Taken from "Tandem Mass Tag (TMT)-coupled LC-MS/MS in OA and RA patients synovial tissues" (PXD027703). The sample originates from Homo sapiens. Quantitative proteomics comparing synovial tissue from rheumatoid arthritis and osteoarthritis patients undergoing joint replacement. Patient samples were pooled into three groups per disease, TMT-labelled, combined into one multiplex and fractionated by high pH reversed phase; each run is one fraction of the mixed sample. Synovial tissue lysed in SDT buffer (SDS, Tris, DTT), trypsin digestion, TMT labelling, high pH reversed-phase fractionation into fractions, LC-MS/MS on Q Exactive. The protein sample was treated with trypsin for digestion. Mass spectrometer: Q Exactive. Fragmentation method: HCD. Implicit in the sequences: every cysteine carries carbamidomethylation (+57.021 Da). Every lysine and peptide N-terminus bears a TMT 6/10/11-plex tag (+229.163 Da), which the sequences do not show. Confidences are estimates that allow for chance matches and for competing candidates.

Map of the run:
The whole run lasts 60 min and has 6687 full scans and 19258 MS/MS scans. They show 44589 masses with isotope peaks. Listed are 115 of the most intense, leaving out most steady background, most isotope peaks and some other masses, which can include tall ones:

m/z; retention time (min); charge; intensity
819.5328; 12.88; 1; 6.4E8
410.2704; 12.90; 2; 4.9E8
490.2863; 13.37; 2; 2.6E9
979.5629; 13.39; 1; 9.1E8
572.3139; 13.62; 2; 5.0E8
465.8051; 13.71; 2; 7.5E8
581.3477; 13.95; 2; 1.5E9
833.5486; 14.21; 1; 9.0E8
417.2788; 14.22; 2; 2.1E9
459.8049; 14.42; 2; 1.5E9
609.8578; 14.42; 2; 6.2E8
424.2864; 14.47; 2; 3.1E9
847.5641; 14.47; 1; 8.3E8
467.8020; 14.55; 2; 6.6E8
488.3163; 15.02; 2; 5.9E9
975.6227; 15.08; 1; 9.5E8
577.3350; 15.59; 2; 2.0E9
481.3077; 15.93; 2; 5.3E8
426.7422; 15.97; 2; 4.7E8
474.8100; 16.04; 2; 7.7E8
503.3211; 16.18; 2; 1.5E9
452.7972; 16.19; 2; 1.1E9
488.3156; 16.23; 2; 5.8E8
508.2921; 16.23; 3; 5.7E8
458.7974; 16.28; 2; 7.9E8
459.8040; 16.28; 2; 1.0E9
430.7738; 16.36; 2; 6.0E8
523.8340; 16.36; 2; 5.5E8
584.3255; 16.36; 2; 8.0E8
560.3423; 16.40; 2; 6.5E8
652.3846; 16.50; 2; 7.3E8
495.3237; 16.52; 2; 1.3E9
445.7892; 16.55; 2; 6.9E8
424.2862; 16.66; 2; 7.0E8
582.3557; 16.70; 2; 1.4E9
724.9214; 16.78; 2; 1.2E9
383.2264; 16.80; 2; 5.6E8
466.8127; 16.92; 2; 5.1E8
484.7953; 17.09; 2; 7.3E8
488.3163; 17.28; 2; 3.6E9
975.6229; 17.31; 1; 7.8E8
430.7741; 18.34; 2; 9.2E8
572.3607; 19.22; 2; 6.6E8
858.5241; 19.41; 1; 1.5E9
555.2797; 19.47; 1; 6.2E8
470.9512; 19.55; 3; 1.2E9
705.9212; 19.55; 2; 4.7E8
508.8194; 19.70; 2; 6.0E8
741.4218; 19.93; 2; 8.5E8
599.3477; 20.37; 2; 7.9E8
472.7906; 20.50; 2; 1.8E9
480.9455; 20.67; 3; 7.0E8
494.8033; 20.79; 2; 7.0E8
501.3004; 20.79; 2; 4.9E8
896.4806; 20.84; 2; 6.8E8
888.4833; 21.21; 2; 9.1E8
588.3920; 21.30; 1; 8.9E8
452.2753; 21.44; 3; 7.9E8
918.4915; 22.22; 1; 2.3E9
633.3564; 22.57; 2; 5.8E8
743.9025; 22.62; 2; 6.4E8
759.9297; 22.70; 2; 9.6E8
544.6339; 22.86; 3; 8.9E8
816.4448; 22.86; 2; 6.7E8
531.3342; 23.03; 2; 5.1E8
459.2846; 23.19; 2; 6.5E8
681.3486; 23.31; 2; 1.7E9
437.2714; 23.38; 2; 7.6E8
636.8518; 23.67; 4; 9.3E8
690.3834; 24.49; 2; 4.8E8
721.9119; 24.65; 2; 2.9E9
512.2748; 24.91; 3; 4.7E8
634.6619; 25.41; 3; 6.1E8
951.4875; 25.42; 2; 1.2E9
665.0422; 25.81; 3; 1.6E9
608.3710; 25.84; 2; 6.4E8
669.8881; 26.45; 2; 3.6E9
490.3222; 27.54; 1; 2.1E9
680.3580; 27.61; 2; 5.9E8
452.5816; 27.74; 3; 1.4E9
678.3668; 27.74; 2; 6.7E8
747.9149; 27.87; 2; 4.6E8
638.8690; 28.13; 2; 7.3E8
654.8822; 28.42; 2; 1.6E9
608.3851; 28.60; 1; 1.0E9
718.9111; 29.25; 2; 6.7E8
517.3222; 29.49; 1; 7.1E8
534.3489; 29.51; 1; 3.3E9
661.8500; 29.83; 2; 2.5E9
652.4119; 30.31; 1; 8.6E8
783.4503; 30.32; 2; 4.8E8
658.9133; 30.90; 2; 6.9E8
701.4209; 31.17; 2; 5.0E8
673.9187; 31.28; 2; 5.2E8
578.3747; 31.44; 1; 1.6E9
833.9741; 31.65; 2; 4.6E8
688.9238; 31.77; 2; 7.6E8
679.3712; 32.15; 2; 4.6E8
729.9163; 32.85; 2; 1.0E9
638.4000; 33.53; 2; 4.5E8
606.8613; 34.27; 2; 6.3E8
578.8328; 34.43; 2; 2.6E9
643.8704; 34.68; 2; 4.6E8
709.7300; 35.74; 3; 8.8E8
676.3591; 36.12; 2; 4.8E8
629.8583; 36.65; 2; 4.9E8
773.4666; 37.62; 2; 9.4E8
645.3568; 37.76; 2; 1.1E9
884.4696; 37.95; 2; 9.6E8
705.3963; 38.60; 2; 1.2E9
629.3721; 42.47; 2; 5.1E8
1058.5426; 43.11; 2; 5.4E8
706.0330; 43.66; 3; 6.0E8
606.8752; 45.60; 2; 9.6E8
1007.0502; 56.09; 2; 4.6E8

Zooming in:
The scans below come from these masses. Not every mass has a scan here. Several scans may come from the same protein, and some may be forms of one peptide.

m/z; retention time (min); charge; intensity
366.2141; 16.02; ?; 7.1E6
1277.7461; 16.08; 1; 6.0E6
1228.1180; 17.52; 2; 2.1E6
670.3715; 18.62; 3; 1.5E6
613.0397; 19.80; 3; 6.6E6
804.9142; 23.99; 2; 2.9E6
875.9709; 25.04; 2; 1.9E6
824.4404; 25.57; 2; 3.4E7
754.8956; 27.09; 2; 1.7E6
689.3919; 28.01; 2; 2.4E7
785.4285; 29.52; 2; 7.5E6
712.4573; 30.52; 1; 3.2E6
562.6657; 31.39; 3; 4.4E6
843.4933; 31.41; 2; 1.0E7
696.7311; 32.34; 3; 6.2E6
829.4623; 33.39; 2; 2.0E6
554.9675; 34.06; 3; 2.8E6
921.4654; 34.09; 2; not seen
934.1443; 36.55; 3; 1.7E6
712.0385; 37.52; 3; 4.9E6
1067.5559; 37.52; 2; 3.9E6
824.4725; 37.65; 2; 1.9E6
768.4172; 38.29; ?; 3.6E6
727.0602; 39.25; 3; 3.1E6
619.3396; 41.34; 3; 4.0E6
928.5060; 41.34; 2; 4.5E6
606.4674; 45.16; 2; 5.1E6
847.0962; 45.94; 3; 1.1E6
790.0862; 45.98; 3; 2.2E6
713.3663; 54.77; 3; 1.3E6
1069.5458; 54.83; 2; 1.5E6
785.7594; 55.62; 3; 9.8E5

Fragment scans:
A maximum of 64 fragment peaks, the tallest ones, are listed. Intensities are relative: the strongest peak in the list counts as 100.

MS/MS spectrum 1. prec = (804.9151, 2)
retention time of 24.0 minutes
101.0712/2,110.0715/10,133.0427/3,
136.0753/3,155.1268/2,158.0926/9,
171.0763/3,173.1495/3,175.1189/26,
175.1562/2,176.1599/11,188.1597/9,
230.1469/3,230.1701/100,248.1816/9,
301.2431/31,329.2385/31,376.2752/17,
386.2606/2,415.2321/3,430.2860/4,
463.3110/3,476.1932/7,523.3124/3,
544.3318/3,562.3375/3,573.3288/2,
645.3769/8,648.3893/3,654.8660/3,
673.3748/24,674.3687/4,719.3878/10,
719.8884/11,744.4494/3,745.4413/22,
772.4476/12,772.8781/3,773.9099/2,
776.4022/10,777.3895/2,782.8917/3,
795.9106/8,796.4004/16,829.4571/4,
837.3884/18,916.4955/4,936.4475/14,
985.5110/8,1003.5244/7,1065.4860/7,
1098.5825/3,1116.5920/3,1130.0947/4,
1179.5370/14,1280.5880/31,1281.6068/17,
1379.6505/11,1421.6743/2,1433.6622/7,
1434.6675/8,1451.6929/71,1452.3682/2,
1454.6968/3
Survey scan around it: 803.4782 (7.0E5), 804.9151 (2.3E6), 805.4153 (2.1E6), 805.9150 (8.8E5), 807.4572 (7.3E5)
Leading candidate: VTNEVGSSICSAR (prob. 99%)
From: Titin (TTN, Q8WZ42)
Labelled peaks:
| m/z | ion |
|---|---|
| 133.0427 | imm C(cam) |
| 158.0926 | y1-17 |
| 175.1189 | y1 |
| 230.1701 | whole tag |
| 301.2431 | a1 |
| 329.2385 | b1 |
| 430.2860 | b2 |
| 476.1932 | y4-17 |
| 544.3318 | b3 |
| 645.3769 | a4 |
| 673.3748 | b4 |
| 744.4494 | a5 |
| 772.4476 | b5 |
| 795.9106 | precursor-18(2+) |
| 796.4004 | precursor-17(2+) |
| 829.4571 | b6 |
| 837.3884 | y8 |
| 916.4955 | b7 |
| 936.4475 | y9 |
| 985.5110 | b8-18 |
| 1003.5244 | b8 |
| 1065.4860 | y10 |
| 1098.5825 | b9-18 |
| 1116.5920 | b9 |
| 1179.5370 | y11 |
| 1280.5880 | y12 |

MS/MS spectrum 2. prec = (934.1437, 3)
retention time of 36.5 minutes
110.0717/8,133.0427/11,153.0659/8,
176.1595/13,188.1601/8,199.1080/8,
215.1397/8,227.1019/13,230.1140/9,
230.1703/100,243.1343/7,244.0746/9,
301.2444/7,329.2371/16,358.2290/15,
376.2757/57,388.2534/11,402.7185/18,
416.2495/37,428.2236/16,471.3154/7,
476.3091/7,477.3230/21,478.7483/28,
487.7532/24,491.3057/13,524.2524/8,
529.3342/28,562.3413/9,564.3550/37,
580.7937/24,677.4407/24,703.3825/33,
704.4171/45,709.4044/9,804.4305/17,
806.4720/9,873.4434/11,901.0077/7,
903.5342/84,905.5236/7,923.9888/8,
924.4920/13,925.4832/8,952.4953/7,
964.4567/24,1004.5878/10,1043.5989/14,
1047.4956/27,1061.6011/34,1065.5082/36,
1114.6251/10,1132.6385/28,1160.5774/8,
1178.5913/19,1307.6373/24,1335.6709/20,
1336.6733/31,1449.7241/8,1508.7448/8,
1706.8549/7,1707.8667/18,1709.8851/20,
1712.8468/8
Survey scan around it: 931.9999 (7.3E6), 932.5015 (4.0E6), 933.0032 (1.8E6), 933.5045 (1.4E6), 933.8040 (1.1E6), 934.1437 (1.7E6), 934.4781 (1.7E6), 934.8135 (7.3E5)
Leading candidate: VTTGDTCTLECTVAGTPELSTK via the M+1 peak (prob. 99%)
From: Titin (TTN, Q8WZ42)
Labelled peaks:
| m/z | ion |
|---|---|
| 133.0427 | imm C(cam) |
| 199.1080 | int. TP |
| 215.1397 | int. TL |
| 227.1019 | int. PE |
| 230.1140 | int. AGT |
| 230.1703 | whole tag |
| 243.1343 | int. LE |
| 301.2444 | a1 |
| 329.2371 | b1 |
| 376.2757 | y1 |
| 477.3230 | y2 |
| 564.3550 | y3 |
| 677.4407 | y4 |
| 703.3825 | b5 |
| 804.4305 | b6 |
| 903.5342 | y6 |
| 964.4567 | b7 |
| 1004.5878 | y7 |
| 1043.5989 | y8-18 |
| 1047.4956 | b8-18 |
| 1061.6011 | y8 |
| 1065.5082 | b8 |
| 1114.6251 | y9-18 |
| 1132.6385 | y9 |
| 1160.5774 | b9-18 |
| 1178.5913 | b9 |
| 1307.6373 | b10 |

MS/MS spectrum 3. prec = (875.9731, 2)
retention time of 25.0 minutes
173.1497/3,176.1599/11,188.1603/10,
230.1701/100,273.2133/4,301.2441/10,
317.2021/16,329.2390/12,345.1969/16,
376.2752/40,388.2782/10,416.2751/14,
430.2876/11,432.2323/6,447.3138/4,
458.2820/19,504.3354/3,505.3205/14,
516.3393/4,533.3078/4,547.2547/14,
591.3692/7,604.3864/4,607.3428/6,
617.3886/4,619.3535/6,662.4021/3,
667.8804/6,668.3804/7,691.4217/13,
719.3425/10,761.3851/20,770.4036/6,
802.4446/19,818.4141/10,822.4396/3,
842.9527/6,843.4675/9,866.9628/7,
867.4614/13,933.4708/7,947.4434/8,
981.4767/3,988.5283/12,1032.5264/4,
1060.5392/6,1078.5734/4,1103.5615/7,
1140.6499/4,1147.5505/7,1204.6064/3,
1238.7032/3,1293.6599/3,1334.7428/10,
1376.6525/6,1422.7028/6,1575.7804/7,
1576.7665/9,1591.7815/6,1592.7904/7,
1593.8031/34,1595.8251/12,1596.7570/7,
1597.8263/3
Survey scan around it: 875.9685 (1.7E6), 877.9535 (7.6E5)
Leading candidate: VETNCNLSVEK (prob. 99%)
From: Titin (TTN, Q8WZ42)
Labelled peaks:
| m/z | ion |
|---|---|
| 230.1701 | whole tag |
| 301.2441 | a1 |
| 329.2390 | b1 |
| 376.2752 | y1 |
| 430.2876 | a2 |
| 458.2820 | b2 |
| 505.3205 | y2 |
| 604.3864 | y3 |
| 691.4217 | y4 |
| 866.9628 | precursor-18(2+) |
| 867.4614 | precursor-17(2+) |
| 947.4434 | b6 |
| 1032.5264 | a7 |
| 1060.5392 | b7 |
| 1078.5734 | y7 |
| 1147.5505 | b8 |
| 1293.6599 | y9 |
| 1422.7028 | y10 |

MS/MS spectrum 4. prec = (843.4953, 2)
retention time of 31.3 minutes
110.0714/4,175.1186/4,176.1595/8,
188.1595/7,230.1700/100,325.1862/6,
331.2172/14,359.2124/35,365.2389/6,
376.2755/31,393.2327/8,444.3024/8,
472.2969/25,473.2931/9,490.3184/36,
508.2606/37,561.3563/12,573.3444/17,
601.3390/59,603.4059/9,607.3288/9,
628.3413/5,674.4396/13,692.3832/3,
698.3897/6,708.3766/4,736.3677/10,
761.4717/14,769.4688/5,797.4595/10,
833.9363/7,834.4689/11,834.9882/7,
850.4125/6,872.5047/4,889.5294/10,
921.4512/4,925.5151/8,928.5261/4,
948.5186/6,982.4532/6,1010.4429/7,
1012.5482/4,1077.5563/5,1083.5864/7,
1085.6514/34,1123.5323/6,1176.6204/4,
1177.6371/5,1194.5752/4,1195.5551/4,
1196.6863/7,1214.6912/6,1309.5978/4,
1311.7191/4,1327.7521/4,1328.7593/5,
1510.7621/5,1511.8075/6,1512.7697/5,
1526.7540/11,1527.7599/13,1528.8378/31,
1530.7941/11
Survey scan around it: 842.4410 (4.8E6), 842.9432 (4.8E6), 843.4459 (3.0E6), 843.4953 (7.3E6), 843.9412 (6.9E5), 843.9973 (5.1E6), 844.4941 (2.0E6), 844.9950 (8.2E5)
Leading candidate: ELEPVQSAINK (prob. 99%)
From: Titin (TTN, Q8WZ42)
Labelled peaks:
| m/z | ion |
|---|---|
| 230.1700 | whole tag |
| 325.1862 | int. PVQ |
| 331.2172 | a1 |
| 359.2124 | b1 |
| 376.2755 | y1 |
| 444.3024 | a2 |
| 472.2969 | b2 |
| 473.2931 | y2-17 |
| 490.3184 | y2 |
| 573.3444 | a3 |
| 601.3390 | b3 |
| 603.4059 | y3 |
| 674.4396 | y4 |
| 698.3897 | b4 |
| 761.4717 | y5 |
| 769.4688 | a5 |
| 797.4595 | b5 |
| 834.9882 | precursor-17(2+) |
| 872.5047 | y6-17 |
| 889.5294 | y6 |
| 925.5151 | b6 |
| 1012.5482 | b7 |
| 1083.5864 | b8 |
| 1085.6514 | y8 |
| 1214.6912 | y9 |

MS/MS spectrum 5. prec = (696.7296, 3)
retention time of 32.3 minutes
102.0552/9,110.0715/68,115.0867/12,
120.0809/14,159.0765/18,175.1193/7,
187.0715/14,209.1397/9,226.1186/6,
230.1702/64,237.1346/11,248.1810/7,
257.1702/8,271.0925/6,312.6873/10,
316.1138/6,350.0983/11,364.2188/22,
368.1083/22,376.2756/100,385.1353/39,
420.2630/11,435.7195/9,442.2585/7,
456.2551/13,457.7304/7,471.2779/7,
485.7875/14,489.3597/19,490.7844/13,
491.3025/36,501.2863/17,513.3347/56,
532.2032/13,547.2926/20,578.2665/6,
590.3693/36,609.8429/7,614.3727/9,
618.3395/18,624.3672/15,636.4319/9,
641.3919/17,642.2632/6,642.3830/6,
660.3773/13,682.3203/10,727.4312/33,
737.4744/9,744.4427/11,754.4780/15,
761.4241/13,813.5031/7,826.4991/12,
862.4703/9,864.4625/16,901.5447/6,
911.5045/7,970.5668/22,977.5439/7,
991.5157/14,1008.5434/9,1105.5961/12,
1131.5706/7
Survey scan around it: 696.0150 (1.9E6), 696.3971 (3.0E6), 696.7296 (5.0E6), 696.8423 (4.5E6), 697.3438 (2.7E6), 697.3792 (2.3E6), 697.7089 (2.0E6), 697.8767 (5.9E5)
Leading candidate: TTDLTTERLVHVDK via the M+2 peak (prob. 90%)
From: Titin (TTN, Q8WZ42)
Labelled peaks:
| m/z | ion |
|---|---|
| 102.0552 | imm E |
| 110.0715 | imm H |
| 230.1702 | whole tag |
| 364.2188 | y4(2+) |
| 376.2756 | y1 |
| 491.3025 | y2 |
| 547.2926 | b3 |
| 590.3693 | y3 |
| 660.3773 | b4 |
| 727.4312 | y4 |
| 761.4241 | b5 |
| 826.4991 | y5 |
| 862.4703 | b6 |
| 991.5157 | b7 |

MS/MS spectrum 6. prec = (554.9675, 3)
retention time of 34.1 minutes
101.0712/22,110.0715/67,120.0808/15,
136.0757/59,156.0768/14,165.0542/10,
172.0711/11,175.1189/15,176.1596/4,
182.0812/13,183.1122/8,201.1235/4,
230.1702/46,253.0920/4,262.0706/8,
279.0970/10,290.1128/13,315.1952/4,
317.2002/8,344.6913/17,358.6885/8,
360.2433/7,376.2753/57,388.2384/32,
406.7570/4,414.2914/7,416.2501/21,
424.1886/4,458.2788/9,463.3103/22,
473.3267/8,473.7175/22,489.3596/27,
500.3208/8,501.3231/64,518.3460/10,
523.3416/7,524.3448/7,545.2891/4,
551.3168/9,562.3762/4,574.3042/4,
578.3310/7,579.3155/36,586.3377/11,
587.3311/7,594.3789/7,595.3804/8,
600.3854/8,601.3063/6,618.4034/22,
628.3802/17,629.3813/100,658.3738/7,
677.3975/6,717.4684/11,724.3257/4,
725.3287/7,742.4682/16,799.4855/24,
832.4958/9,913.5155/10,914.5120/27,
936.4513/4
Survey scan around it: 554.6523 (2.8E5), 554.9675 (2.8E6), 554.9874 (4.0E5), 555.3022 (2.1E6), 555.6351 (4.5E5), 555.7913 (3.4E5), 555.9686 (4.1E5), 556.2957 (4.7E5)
Leading candidate: WYHN[+0.9840]DVELK (prob. 99%)
From: Titin (TTN, Q8WZ42)
Labelled peaks:
| m/z | ion |
|---|---|
| 110.0715 | imm H |
| 136.0757 | imm Y |
| 230.1702 | whole tag |
| 358.6885 | b3(2+) |
| 376.2753 | y1 |
| 416.2501 | b1 |
| 473.7175 | b5(2+) |
| 489.3596 | y2 |
| 551.3168 | a2 |
| 579.3155 | b2 |
| 600.3854 | y3-18 |
| 618.4034 | y3 |
| 717.4684 | y4 |
| 832.4958 | y5 |

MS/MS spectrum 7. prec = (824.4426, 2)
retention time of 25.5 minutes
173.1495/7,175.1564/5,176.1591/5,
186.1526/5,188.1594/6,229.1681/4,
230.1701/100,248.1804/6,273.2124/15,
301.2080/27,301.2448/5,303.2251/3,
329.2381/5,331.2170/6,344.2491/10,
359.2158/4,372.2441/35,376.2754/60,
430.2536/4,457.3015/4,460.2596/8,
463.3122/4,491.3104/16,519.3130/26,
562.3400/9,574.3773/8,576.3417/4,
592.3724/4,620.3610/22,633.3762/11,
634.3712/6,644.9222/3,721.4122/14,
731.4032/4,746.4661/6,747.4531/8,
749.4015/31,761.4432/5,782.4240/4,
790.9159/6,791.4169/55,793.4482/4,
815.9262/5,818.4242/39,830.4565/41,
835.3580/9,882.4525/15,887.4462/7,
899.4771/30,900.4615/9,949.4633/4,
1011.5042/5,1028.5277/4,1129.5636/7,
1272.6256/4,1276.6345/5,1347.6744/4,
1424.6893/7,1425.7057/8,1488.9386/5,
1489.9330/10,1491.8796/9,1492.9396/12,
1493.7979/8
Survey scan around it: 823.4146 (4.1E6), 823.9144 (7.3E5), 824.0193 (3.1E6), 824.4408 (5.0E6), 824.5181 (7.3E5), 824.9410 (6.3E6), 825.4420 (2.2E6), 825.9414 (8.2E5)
Leading candidate: AATFEHDRDK (prob. 80%); AAFTEHDRDK (prob. 15%)
These differ by one swap of neighbours.
From: Nephrocystin-3 (NPHP3, Q7Z494), if the peptide is right
Labelled peaks for the first candidate:
| m/z | ion |
|---|---|
| 230.1701 | whole tag |
| 273.2124 | a1 |
| 301.2080 | b1 |
| 344.2491 | a2 |
| 372.2441 | b2 |
| 376.2754 | y1 |
| 491.3104 | y2 |
| 620.3610 | b4 |
| 721.4122 | a5 |
| 731.4032 | b5-18 |
| 749.4015 | b5 |
| 815.9262 | precursor-17(2+) |
| 882.4525 | y5-17 |
| 899.4771 | y5 |
| 1011.5042 | y6-17 |
| 1028.5277 | y6 |
| 1272.6256 | b9 |
| 1276.6345 | y8 |
| 1347.6744 | y9 |

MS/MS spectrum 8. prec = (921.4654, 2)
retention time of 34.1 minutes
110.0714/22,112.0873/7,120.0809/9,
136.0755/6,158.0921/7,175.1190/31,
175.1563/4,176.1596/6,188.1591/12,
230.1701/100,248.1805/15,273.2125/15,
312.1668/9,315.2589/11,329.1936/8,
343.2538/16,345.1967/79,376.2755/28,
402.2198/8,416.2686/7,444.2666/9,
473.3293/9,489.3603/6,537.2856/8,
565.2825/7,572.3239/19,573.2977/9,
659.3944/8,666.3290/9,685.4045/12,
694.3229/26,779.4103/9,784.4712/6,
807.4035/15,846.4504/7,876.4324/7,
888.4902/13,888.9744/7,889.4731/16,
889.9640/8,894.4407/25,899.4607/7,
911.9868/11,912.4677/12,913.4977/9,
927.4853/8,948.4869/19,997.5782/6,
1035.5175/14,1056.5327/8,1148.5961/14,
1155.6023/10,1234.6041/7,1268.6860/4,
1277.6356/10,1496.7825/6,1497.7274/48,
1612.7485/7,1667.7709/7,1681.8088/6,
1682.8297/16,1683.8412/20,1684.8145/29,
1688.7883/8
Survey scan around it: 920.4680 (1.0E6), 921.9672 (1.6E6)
Leading candidate: N[+0.9840]GYELSPTAAANFTR (prob. 99%)
From: Proteasome subunit beta type-2 (PSMB2, P49721)
Labelled peaks:
| m/z | ion |
|---|---|
| 112.0873 | imm R-17 |
| 120.0809 | imm F |
| 136.0755 | imm Y |
| 158.0921 | y1-17 |
| 175.1190 | y1 |
| 230.1701 | whole tag |
| 345.1967 | b1 |
| 402.2198 | b2 |
| 537.2856 | y4 |
| 565.2825 | b3 |
| 666.3290 | a4 |
| 694.3229 | b4 |
| 779.4103 | a5 |
| 807.4035 | b5 |
| 876.4324 | b6-18 |
| 894.4407 | b6 |
| 912.4677 | precursor-18(2+) |
| 948.4869 | y9 |
| 1035.5175 | y10 |
| 1148.5961 | y11 |
| 1234.6041 | b10 |
| 1277.6356 | y12 |
| 1497.7274 | y14 |

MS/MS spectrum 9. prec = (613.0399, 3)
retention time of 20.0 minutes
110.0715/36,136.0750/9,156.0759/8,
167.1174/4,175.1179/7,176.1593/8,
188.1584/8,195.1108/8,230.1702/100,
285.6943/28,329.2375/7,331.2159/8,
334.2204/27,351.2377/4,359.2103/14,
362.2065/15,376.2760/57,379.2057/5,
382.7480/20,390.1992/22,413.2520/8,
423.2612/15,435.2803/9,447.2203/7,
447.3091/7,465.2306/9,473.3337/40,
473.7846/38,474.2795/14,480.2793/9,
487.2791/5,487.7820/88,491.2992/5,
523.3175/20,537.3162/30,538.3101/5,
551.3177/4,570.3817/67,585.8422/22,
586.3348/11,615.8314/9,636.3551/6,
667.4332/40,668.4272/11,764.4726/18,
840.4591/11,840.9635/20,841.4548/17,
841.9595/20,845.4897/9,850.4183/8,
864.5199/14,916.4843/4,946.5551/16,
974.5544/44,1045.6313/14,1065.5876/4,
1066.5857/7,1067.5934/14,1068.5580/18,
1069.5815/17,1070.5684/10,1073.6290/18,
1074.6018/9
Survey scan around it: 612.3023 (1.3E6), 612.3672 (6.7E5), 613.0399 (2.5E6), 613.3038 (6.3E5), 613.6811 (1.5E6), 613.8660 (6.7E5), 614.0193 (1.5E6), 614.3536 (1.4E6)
Leading candidate: KEEEVPPPPK (prob. 98%)
From: Titin (TTN, Q8WZ42)
Labelled peaks:
| m/z | ion |
|---|---|
| 167.1174 | int. PP-28 |
| 195.1108 | int. PP |
| 230.1702 | whole tag |
| 285.6943 | y3(2+) |
| 334.2204 | y4(2+) |
| 376.2760 | y1 |
| 382.7480 | y5(2+) |
| 423.2612 | b3(2+) |
| 473.3337 | y2 |
| 487.7820 | b4(2+) |
| 537.3162 | b5(2+) |
| 570.3817 | y3 |
| 585.8422 | b6(2+) |
| 667.4332 | y4 |
| 946.5551 | a4 |
| 974.5544 | b4 |
| 1045.6313 | a5 |
| 1073.6290 | b5 |

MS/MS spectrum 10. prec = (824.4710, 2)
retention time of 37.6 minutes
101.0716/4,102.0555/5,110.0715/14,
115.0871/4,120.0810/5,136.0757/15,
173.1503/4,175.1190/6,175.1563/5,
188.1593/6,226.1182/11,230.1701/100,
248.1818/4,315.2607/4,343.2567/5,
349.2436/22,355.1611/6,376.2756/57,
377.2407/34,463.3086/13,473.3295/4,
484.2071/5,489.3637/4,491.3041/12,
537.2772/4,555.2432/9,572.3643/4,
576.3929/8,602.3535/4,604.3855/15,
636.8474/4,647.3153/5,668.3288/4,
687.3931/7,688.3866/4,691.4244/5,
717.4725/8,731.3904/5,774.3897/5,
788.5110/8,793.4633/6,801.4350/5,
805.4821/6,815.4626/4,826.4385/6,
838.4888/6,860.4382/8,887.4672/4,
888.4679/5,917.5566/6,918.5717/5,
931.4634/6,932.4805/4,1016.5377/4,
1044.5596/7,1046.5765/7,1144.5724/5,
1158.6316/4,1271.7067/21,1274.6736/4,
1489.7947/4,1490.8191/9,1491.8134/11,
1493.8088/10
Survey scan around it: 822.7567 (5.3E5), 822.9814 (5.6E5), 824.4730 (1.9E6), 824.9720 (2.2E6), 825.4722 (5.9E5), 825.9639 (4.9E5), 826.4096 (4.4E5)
Leading candidate: FPQEEAIIDK (prob. 99%)
From: All-trans-retinol 13,14-reductase (RETSAT, Q6NUM9)
Labelled peaks:
| m/z | ion |
|---|---|
| 101.0716 | imm Q |
| 102.0555 | imm E |
| 120.0810 | imm F |
| 230.1701 | whole tag |
| 349.2436 | a1 |
| 355.1611 | int. PQE |
| 376.2756 | y1 |
| 377.2407 | b1 |
| 484.2071 | int. PQEE |
| 491.3041 | y2 |
| 555.2432 | int. PQEEA |
| 602.3535 | b3 |
| 604.3855 | y3 |
| 668.3288 | int. PQEEAI |
| 717.4725 | y4 |
| 731.3904 | b4 |
| 788.5110 | y5 |
| 815.4626 | precursor-18(2+) |
| 860.4382 | b5 |
| 917.5566 | y6 |
| 931.4634 | b6 |
| 1044.5596 | b7 |
| 1046.5765 | y7 |
| 1271.7067 | y9 |

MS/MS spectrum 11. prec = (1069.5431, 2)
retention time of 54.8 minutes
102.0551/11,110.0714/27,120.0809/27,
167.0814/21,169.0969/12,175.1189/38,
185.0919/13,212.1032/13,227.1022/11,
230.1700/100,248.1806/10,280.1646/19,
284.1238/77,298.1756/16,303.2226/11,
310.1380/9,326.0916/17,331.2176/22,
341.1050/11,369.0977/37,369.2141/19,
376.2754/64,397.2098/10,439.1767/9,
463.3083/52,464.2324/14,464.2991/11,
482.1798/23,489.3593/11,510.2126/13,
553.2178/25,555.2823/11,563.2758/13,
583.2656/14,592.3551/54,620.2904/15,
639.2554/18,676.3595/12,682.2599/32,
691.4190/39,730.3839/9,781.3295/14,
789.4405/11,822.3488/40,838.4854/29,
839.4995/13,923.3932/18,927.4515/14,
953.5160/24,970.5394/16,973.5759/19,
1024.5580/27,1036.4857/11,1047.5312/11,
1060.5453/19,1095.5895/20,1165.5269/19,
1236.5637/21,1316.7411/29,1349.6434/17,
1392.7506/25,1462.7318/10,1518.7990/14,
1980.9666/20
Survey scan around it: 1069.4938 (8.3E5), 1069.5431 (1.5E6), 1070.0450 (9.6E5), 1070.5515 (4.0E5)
Leading candidate: TCESDTLEALLLTASER (prob. 99%)
From: UDP-glucose:glycoprotein glucosyltransferase 1 (UGGT1, Q9NYU2)
Labelled peaks:
| m/z | ion |
|---|---|
| 102.0551 | imm E |
| 175.1189 | y1 |
| 230.1700 | whole tag |
| 303.2226 | a1 |
| 331.2176 | b1 |
| 563.2758 | y5 |
| 620.2904 | b3 |
| 676.3595 | y6 |
| 789.4405 | y7 |
| 822.3488 | b5 |
| 923.3932 | b6 |
| 973.5759 | y9 |
| 1036.4857 | b7 |
| 1060.5453 | precursor-18(2+) |
| 1165.5269 | b8 |
| 1236.5637 | b9 |
| 1316.7411 | y12 |
| 1349.6434 | b10 |
| 1462.7318 | b11 |
| 1518.7990 | y14 |

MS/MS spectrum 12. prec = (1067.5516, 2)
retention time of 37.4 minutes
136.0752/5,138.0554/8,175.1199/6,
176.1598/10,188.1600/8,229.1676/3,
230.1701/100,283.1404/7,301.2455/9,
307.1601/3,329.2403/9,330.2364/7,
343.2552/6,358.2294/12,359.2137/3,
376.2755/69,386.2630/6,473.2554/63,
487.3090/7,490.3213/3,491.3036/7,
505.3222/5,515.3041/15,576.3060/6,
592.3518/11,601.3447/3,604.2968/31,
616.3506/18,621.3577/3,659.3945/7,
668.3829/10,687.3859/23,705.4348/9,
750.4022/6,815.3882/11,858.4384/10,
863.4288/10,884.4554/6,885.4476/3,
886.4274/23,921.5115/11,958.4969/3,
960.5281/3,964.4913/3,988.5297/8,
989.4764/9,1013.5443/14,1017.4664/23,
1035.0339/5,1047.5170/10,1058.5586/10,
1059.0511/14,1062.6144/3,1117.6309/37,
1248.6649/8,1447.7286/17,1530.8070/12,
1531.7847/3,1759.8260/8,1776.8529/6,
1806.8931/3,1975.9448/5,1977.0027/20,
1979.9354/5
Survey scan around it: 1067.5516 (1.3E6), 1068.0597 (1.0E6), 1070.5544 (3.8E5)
Leading candidate: VGETAPGFVYSEYEK (prob. 90%)
From: Titin (TTN, Q8WZ42)
Labelled peaks:
| m/z | ion |
|---|---|
| 136.0752 | imm Y |
| 230.1701 | whole tag |
| 301.2455 | a1 |
| 329.2403 | b1 |
| 376.2755 | y1 |
| 386.2630 | b2 |
| 487.3090 | a3 |
| 505.3222 | y2 |
| 515.3041 | b3 |
| 616.3506 | b4 |
| 659.3945 | a5 |
| 668.3829 | y3 |
| 687.3859 | b5 |
| 884.4554 | y5 |
| 988.5297 | b8 |
| 1047.5170 | y6 |
| 1058.5586 | precursor-18(2+) |
| 1059.0511 | precursor-17(2+) |
| 1447.7286 | y10 |
Probable second peptide in the scan: QDMPNAMPVSELTDK (2+, m/z 1067.55): b2 473.2554, y2 491.3036, y3 592.3518, b3 604.2968, y4 705.4348, b5 815.3882, b6 886.4274, y6 921.5115, b7 1017.4664, y8 1117.6309, y9 1248.6649, y12 1530.8070

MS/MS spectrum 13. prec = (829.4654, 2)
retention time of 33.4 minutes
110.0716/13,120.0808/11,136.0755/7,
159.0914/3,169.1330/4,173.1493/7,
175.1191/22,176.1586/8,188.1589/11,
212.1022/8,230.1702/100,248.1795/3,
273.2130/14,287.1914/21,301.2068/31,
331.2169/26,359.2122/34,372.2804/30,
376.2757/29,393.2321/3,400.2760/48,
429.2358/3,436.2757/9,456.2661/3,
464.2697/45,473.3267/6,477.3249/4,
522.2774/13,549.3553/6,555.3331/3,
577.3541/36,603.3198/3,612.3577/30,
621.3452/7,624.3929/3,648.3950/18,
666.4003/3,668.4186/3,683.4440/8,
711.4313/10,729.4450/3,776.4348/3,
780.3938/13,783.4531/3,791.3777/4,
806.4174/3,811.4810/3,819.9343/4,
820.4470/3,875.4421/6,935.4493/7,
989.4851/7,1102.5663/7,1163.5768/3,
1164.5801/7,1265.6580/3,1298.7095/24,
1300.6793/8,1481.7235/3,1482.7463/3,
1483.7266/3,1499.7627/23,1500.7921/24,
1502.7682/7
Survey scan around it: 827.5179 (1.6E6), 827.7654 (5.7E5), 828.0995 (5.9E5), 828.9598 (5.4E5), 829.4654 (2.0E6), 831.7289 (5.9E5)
Leading candidate: EPVISAVEQTAQR via the M+1 peak (prob. 98%)
From: Titin (TTN, Q8WZ42)
Labelled peaks:
| m/z | ion |
|---|---|
| 175.1191 | y1 |
| 230.1702 | whole tag |
| 331.2169 | a1 |
| 359.2122 | b1 |
| 456.2661 | b2 |
| 555.3331 | b3 |
| 603.3198 | y5 |
| 668.4186 | b4 |
| 820.4470 | precursor-17(2+) |
| 989.4851 | y9 |
| 1102.5663 | y10 |
| 1298.7095 | y12 |

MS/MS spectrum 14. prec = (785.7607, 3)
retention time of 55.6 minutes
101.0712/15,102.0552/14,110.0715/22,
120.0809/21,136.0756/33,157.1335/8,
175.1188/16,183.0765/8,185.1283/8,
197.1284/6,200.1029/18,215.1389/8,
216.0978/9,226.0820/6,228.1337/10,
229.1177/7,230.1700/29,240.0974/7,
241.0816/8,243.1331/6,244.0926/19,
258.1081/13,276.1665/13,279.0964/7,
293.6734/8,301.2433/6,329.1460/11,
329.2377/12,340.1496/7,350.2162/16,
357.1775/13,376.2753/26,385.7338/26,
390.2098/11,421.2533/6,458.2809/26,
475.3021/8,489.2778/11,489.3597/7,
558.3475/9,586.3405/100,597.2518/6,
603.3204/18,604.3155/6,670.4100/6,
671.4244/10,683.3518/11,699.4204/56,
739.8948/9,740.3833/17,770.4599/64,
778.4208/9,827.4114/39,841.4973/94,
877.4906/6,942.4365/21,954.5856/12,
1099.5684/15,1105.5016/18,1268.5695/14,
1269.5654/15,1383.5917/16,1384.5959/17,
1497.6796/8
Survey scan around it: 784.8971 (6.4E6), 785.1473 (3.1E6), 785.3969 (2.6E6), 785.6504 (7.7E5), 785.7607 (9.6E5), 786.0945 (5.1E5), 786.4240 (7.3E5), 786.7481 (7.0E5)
Leading candidate: DEKEFEELVSFIQQR (prob. 90%)
From: Titin (TTN, Q8WZ42)
Labelled peaks:
| m/z | ion |
|---|---|
| 101.0712 | imm Q |
| 102.0552 | imm E |
| 120.0809 | imm F |
| 175.1188 | y1 |
| 230.1700 | whole tag |
| 683.3518 | b7(2+) |
| 739.8948 | b8(2+) |
| 778.4208 | y6 |
| 877.4906 | y7 |
Probable second peptide in the scan: VEQIAAIAQELNELDYYDSHNVNTR (4+, m/z 784.40): y2 276.1665, y3 390.2098, b2 458.2809, y4 489.2778, b3 586.3405, y5 603.3204, b4 699.4204, y6 740.3833, b5 770.4599, y7 827.4114, b6 841.4973, y8 942.4365, b7 954.5856, y9 1105.5016, y10 1268.5695, y11 1383.5917

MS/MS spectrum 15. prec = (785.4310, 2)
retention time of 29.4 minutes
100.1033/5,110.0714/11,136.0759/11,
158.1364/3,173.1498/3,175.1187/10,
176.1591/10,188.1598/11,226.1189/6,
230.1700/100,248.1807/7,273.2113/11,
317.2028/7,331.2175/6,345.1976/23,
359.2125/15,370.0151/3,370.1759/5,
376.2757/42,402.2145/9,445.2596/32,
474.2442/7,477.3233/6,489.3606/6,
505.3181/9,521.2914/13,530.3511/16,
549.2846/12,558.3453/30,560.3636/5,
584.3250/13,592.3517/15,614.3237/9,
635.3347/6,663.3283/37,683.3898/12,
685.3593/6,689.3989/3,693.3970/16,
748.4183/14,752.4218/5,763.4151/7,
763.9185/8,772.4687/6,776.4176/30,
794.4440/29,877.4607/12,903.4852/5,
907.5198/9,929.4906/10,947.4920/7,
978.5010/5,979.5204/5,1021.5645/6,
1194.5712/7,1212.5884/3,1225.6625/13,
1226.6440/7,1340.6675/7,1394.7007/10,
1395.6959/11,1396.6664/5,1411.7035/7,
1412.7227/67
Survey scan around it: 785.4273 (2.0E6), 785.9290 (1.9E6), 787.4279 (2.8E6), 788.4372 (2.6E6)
Leading candidate: DGFNITTSEK (prob. 99%)
From: Titin (TTN, Q8WZ42)
Labelled peaks:
| m/z | ion |
|---|---|
| 230.1700 | whole tag |
| 317.2028 | a1 |
| 345.1976 | b1 |
| 376.2757 | y1 |
| 402.2145 | b2 |
| 445.2596 | y6-18(2+) |
| 505.3181 | y2 |
| 521.2914 | a3 |
| 549.2846 | b3 |
| 592.3517 | y3 |
| 635.3347 | a4 |
| 663.3283 | b4 |
| 693.3970 | y4 |
| 748.4183 | a5 |
| 776.4176 | b5 |
| 794.4440 | y5 |
| 877.4607 | b6 |
| 907.5198 | y6 |
| 978.5010 | b7 |
| 1021.5645 | y7 |
| 1194.5712 | b9 |
| 1225.6625 | y9 |

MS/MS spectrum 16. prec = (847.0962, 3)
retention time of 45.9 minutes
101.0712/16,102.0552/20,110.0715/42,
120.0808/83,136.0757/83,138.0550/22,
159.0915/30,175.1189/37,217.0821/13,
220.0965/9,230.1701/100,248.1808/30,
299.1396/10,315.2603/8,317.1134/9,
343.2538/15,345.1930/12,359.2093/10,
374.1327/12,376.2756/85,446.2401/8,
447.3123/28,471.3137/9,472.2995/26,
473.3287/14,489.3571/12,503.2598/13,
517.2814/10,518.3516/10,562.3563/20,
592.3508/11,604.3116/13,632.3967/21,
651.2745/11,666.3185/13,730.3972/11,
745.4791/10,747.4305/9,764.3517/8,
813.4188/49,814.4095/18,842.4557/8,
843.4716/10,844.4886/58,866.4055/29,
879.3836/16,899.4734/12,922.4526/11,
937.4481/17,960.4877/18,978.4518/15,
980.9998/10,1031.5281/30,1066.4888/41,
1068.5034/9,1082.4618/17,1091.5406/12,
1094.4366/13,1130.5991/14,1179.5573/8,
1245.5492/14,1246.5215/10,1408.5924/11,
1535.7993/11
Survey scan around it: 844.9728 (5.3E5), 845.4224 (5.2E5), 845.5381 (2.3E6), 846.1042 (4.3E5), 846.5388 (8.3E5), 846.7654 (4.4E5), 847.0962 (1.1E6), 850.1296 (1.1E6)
Leading candidate: ESASFDAEISEADIPGQWK via the M+1 peak (prob. 99%)
From: Titin (TTN, Q8WZ42)
Labelled peaks:
| m/z | ion |
|---|---|
| 101.0712 | imm Q |
| 102.0552 | imm E |
| 120.0808 | imm F |
| 159.0915 | imm W |
| 230.1701 | whole tag |
| 359.2093 | b1 |
| 376.2756 | y1 |
| 446.2401 | b2 |
| 517.2814 | b3 |
| 562.3563 | y2 |
| 604.3116 | b4 |
| 730.3972 | y4-17 |
| 747.4305 | y4 |
| 844.4886 | y5 |
| 866.4055 | b6 |
| 937.4481 | b7 |
| 1066.4888 | b8 |
| 1179.5573 | b9 |

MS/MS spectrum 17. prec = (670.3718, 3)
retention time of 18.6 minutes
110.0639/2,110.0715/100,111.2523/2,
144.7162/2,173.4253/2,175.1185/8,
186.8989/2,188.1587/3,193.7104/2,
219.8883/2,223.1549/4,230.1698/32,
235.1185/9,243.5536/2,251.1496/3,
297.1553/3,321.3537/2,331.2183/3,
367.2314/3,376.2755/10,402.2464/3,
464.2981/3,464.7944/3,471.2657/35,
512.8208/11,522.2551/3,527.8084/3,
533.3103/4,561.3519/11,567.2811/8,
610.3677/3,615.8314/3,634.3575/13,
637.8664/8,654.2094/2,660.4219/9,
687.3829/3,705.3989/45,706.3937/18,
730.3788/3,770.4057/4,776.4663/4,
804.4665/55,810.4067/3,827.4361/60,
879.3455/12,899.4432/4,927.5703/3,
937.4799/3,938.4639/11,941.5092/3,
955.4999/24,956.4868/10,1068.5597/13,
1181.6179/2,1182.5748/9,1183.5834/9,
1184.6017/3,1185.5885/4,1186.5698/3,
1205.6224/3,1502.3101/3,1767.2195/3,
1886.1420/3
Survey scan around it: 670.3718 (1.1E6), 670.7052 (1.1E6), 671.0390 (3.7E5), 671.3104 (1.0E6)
Leading candidate: TTTTAVHIQPAQEQVR (prob. 99%)
From: Titin (TTN, Q8WZ42)
Labelled peaks:
| m/z | ion |
|---|---|
| 110.0715 | imm H |
| 175.1185 | y1 |
| 223.1549 | int. HI-28 |
| 230.1698 | whole tag |
| 251.1496 | int. HI |
| 297.1553 | int. QPA |
| 331.2183 | b1 |
| 402.2464 | y3 |
| 471.2657 | b7(2+) |
| 527.8084 | b8(2+) |
| 533.3103 | b3 |
| 634.3575 | b4 |
| 687.3829 | b5-18 |
| 705.3989 | b5 |
| 730.3788 | y6 |
| 776.4663 | a6 |
| 804.4665 | b6 |
| 810.4067 | y7-17 |
| 827.4361 | y7 |
| 937.4799 | y8-18 |
| 938.4639 | y8-17 |
| 955.4999 | y8 |
| 1205.6224 | y10 |

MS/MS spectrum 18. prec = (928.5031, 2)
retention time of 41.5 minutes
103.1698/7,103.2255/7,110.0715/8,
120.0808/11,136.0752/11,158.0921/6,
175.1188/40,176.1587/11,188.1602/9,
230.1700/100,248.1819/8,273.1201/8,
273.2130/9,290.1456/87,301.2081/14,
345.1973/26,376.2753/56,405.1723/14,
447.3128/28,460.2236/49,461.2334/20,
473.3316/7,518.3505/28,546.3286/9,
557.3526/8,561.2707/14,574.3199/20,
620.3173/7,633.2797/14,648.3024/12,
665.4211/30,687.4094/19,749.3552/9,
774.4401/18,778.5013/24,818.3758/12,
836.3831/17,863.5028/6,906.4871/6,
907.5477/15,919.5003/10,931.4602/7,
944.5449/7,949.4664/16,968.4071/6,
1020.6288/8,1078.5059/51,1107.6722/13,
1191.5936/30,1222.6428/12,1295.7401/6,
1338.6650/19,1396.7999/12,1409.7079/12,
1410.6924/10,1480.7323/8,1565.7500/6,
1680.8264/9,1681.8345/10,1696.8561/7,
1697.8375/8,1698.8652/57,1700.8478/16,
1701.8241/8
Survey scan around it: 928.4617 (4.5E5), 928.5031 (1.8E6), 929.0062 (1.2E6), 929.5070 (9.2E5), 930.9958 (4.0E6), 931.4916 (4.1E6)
Leading candidate: DDTSTSLELFAAK (prob. 99%)
From: Titin (TTN, Q8WZ42)
Labelled peaks:
| m/z | ion |
|---|---|
| 120.0808 | imm F |
| 230.1700 | whole tag |
| 345.1973 | b1 |
| 376.2753 | y1 |
| 447.3128 | y2 |
| 460.2236 | b2 |
| 518.3505 | y3 |
| 561.2707 | b3 |
| 648.3024 | b4 |
| 665.4211 | y4 |
| 749.3552 | b5 |
| 778.5013 | y5 |
| 818.3758 | b6-18 |
| 836.3831 | b6 |
| 907.5477 | y6 |
| 919.5003 | precursor-18(2+) |
| 931.4602 | b7-18 |
| 949.4664 | b7 |
| 1020.6288 | y7 |
| 1078.5059 | b8 |
| 1191.5936 | b9 |
| 1295.7401 | y10 |
| 1338.6650 | b10 |
| 1396.7999 | y11 |
| 1409.7079 | b11 |
| 1480.7323 | b12 |

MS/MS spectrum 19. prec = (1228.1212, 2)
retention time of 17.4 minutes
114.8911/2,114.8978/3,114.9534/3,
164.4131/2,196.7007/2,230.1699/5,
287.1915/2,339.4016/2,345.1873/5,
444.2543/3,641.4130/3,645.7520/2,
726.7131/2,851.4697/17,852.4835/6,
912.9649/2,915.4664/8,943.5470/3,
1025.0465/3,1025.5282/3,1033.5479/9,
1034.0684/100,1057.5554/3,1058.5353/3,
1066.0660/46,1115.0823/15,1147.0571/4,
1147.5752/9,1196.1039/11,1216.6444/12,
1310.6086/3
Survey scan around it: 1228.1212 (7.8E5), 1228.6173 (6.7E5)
Leading candidate: no peptide assigned

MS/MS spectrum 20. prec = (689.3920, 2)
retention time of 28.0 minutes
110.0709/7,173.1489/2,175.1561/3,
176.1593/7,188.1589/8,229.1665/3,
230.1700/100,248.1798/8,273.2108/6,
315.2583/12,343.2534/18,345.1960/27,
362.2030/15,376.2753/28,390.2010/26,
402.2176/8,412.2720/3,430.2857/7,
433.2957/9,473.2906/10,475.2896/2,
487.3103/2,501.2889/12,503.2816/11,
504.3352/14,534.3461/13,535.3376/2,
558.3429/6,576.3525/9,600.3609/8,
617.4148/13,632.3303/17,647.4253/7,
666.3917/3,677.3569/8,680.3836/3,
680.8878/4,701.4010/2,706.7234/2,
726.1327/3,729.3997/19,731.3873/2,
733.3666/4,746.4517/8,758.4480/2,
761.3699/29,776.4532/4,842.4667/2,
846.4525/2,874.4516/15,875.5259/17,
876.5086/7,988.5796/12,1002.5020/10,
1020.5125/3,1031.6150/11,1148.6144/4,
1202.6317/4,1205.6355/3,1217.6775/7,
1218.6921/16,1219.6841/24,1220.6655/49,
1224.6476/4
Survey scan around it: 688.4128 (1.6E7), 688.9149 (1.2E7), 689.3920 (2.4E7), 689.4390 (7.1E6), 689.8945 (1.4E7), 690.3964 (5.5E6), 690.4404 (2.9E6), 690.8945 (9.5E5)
Leading candidate: CLEELQK (prob. 99%)
From: Proteasome subunit beta type-2 (PSMB2, P49721)
Labelled peaks:
| m/z | ion |
|---|---|
| 230.1700 | whole tag |
| 362.2030 | a1 |
| 376.2753 | y1 |
| 390.2010 | b1 |
| 475.2896 | a2 |
| 487.3103 | y2-17 |
| 503.2816 | b2 |
| 504.3352 | y2 |
| 617.4148 | y3 |
| 632.3303 | b3 |
| 680.3836 | precursor-18(2+) |
| 680.8878 | precursor-17(2+) |
| 746.4517 | y4 |
| 761.3699 | b4 |
| 846.4525 | a5 |
| 874.4516 | b5 |
| 988.5796 | y6 |
| 1002.5020 | b6 |

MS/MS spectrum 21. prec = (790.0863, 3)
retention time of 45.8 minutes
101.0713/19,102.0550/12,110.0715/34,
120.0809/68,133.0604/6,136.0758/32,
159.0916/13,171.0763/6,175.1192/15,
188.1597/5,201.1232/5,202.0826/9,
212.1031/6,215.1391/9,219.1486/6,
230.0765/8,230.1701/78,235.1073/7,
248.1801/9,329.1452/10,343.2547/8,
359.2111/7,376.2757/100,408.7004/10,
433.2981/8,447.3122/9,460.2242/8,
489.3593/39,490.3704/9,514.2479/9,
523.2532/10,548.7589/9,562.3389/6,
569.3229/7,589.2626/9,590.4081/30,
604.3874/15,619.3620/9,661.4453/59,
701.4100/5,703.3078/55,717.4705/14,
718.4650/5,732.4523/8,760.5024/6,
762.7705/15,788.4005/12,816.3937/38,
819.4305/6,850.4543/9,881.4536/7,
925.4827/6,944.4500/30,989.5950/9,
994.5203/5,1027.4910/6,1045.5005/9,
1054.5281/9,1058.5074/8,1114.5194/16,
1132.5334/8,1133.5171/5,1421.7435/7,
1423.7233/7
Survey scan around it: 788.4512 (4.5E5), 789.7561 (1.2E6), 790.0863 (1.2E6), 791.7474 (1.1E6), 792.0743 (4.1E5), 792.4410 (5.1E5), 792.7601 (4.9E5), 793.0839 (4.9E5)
Leading candidate: DDENLQTSFVDNVATLK via the M+1 peak (prob. 99%)
From: Titin (TTN, Q8WZ42)
Labelled peaks:
| m/z | ion |
|---|---|
| 101.0713 | imm Q |
| 102.0550 | imm E |
| 120.0809 | imm F |
| 202.0826 | int. DN-28 |
| 215.1391 | int. TL |
| 230.0765 | int. DN |
| 230.1701 | whole tag |
| 235.1073 | int. SF |
| 329.1452 | int. VDN |
| 376.2757 | y1 |
| 460.2242 | b2 |
| 489.3593 | y2 |
| 589.2626 | b3 |
| 590.4081 | y3 |
| 661.4453 | y4 |
| 703.3078 | b4 |
| 788.4005 | a5 |
| 816.3937 | b5 |
| 944.4500 | b6 |
| 1027.4910 | b7-18 |
| 1045.5005 | b7 |
| 1114.5194 | b8-18 |
| 1132.5334 | b8 |

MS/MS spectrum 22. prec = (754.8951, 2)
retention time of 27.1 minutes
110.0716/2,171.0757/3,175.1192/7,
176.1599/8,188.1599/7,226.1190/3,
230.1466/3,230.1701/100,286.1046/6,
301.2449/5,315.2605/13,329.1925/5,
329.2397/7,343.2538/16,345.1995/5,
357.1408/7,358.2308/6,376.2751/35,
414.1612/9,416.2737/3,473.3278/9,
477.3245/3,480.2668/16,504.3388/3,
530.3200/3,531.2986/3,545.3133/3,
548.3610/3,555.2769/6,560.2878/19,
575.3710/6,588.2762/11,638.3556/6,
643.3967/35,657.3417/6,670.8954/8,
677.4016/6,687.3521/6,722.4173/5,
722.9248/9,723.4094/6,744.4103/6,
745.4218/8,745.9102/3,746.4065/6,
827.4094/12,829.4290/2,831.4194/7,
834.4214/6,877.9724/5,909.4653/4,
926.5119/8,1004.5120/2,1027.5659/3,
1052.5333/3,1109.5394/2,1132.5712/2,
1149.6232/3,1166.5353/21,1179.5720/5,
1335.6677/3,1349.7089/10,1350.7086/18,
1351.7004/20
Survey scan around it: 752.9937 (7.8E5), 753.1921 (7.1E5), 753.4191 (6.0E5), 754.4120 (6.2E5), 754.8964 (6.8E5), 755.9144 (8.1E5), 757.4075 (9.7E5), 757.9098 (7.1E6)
Leading candidate: IPCAEMSDK (prob. 90%)
From: Titin (TTN, Q8WZ42)
Labelled peaks:
| m/z | ion |
|---|---|
| 230.1701 | whole tag |
| 315.2605 | a1 |
| 343.2538 | b1 |
| 376.2751 | y1 |
| 909.4653 | y6 |
| 1166.5353 | y8 |

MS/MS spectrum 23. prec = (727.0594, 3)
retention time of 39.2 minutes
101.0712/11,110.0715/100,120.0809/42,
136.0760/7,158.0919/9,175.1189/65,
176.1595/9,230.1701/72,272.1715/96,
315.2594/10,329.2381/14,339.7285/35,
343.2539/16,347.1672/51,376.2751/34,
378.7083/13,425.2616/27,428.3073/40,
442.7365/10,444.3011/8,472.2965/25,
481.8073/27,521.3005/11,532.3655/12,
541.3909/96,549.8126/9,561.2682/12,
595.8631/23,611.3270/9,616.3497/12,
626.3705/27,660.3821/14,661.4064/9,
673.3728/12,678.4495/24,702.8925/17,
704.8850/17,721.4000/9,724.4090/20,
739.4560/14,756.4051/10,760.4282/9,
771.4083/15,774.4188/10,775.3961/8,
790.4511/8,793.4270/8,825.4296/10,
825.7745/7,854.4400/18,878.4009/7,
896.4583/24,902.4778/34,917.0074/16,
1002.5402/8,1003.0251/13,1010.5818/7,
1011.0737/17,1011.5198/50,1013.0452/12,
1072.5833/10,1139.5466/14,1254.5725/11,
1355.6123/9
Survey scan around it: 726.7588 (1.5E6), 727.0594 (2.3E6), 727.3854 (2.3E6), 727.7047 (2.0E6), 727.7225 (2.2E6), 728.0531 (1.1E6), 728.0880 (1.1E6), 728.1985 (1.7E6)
Leading candidate: LEPSDKFEISIDGDR (prob. 90%)
From: Titin (TTN, Q8WZ42)
Labelled peaks:
| m/z | ion |
|---|---|
| 120.0809 | imm F |
| 158.0919 | y1-17 |
| 175.1189 | y1 |
| 230.1701 | whole tag |
| 315.2594 | a1 |
| 343.2539 | b1 |
| 347.1672 | y3 |
| 444.3011 | a2 |
| 472.2965 | b2 |
| 702.8925 | b8(2+) |
| 704.8850 | y10(2+) |
| 771.4083 | b5 |
| 775.3961 | y7 |
| 854.4400 | y13(2+) |
| 917.0074 | b12(2+) |
| 1003.0251 | b14(2+) |

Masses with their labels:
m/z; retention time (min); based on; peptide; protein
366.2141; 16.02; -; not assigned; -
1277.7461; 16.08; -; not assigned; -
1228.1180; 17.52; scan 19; not assigned; -
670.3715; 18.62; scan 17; TTTTAVHIQPAQEQVR; TTN
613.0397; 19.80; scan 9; KEEEVPPPPK; TTN
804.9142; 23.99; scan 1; VTNEVGSSICSAR; TTN
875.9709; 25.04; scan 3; VETNCNLSVEK; TTN
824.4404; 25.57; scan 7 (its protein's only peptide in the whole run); AATFEHDRDK (uncertain); NPHP3, if the peptide is right (rests on one peptide)
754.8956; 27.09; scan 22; IPCAEMSDK; TTN
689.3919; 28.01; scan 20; CLEELQK; PSMB2
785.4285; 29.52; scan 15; DGFNITTSEK; TTN
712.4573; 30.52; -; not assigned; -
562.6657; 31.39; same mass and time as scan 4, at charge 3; ELEPVQSAINK; TTN
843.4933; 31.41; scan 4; ELEPVQSAINK; TTN
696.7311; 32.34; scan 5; TTDLTTERLVHVDK via the M+2 peak; TTN
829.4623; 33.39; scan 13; EPVISAVEQTAQR via the M+1 peak; TTN
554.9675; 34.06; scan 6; WYHN[+0.9840]DVELK; TTN
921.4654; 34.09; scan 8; N[+0.9840]GYELSPTAAANFTR; PSMB2
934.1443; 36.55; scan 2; VTTGDTCTLECTVAGTPELSTK via the M+1 peak; TTN
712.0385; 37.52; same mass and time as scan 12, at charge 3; VGETAPGFVYSEYEK; TTN
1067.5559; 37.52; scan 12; VGETAPGFVYSEYEK; TTN
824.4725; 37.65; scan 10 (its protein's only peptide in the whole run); FPQEEAIIDK; RETSAT (rests on one peptide)
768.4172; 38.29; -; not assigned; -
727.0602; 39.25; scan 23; LEPSDKFEISIDGDR; TTN
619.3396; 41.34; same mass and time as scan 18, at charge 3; DDTSTSLELFAAK; TTN
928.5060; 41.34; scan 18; DDTSTSLELFAAK; TTN
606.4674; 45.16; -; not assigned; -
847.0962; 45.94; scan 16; ESASFDAEISEADIPGQWK via the M+1 peak; TTN
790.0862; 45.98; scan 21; DDENLQTSFVDNVATLK via the M+1 peak; TTN
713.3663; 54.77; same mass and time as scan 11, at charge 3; TCESDTLEALLLTASER; UGGT1
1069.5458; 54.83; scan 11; TCESDTLEALLLTASER; UGGT1
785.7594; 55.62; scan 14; DEKEFEELVSFIQQR; TTN

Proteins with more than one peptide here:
- Scans 1, 2, 3, 4, 5, 6, 9, 12, 13, 14, 15, 16, 17, 18, 21, 22 and 23: 17 peptides of Titin (TTN, Q8WZ42). These scans cover residues 440-468, 794-807, 1202-1216, 2299-2307, 2522-2532, 4576-4586, 5394-5406, 5746-5758, 6949-6958, 7144-7160, 7631-7639, 8524-8545, 9562-9576, 9624-9638, 10344-10353 and 12339-12357 of its 34350 residues.
- Scans 8 and 20: 2 peptides of Proteasome subunit beta type-2 (PSMB2, P49721). These scans cover residues 71-85 and 163-169 of its 201 residues.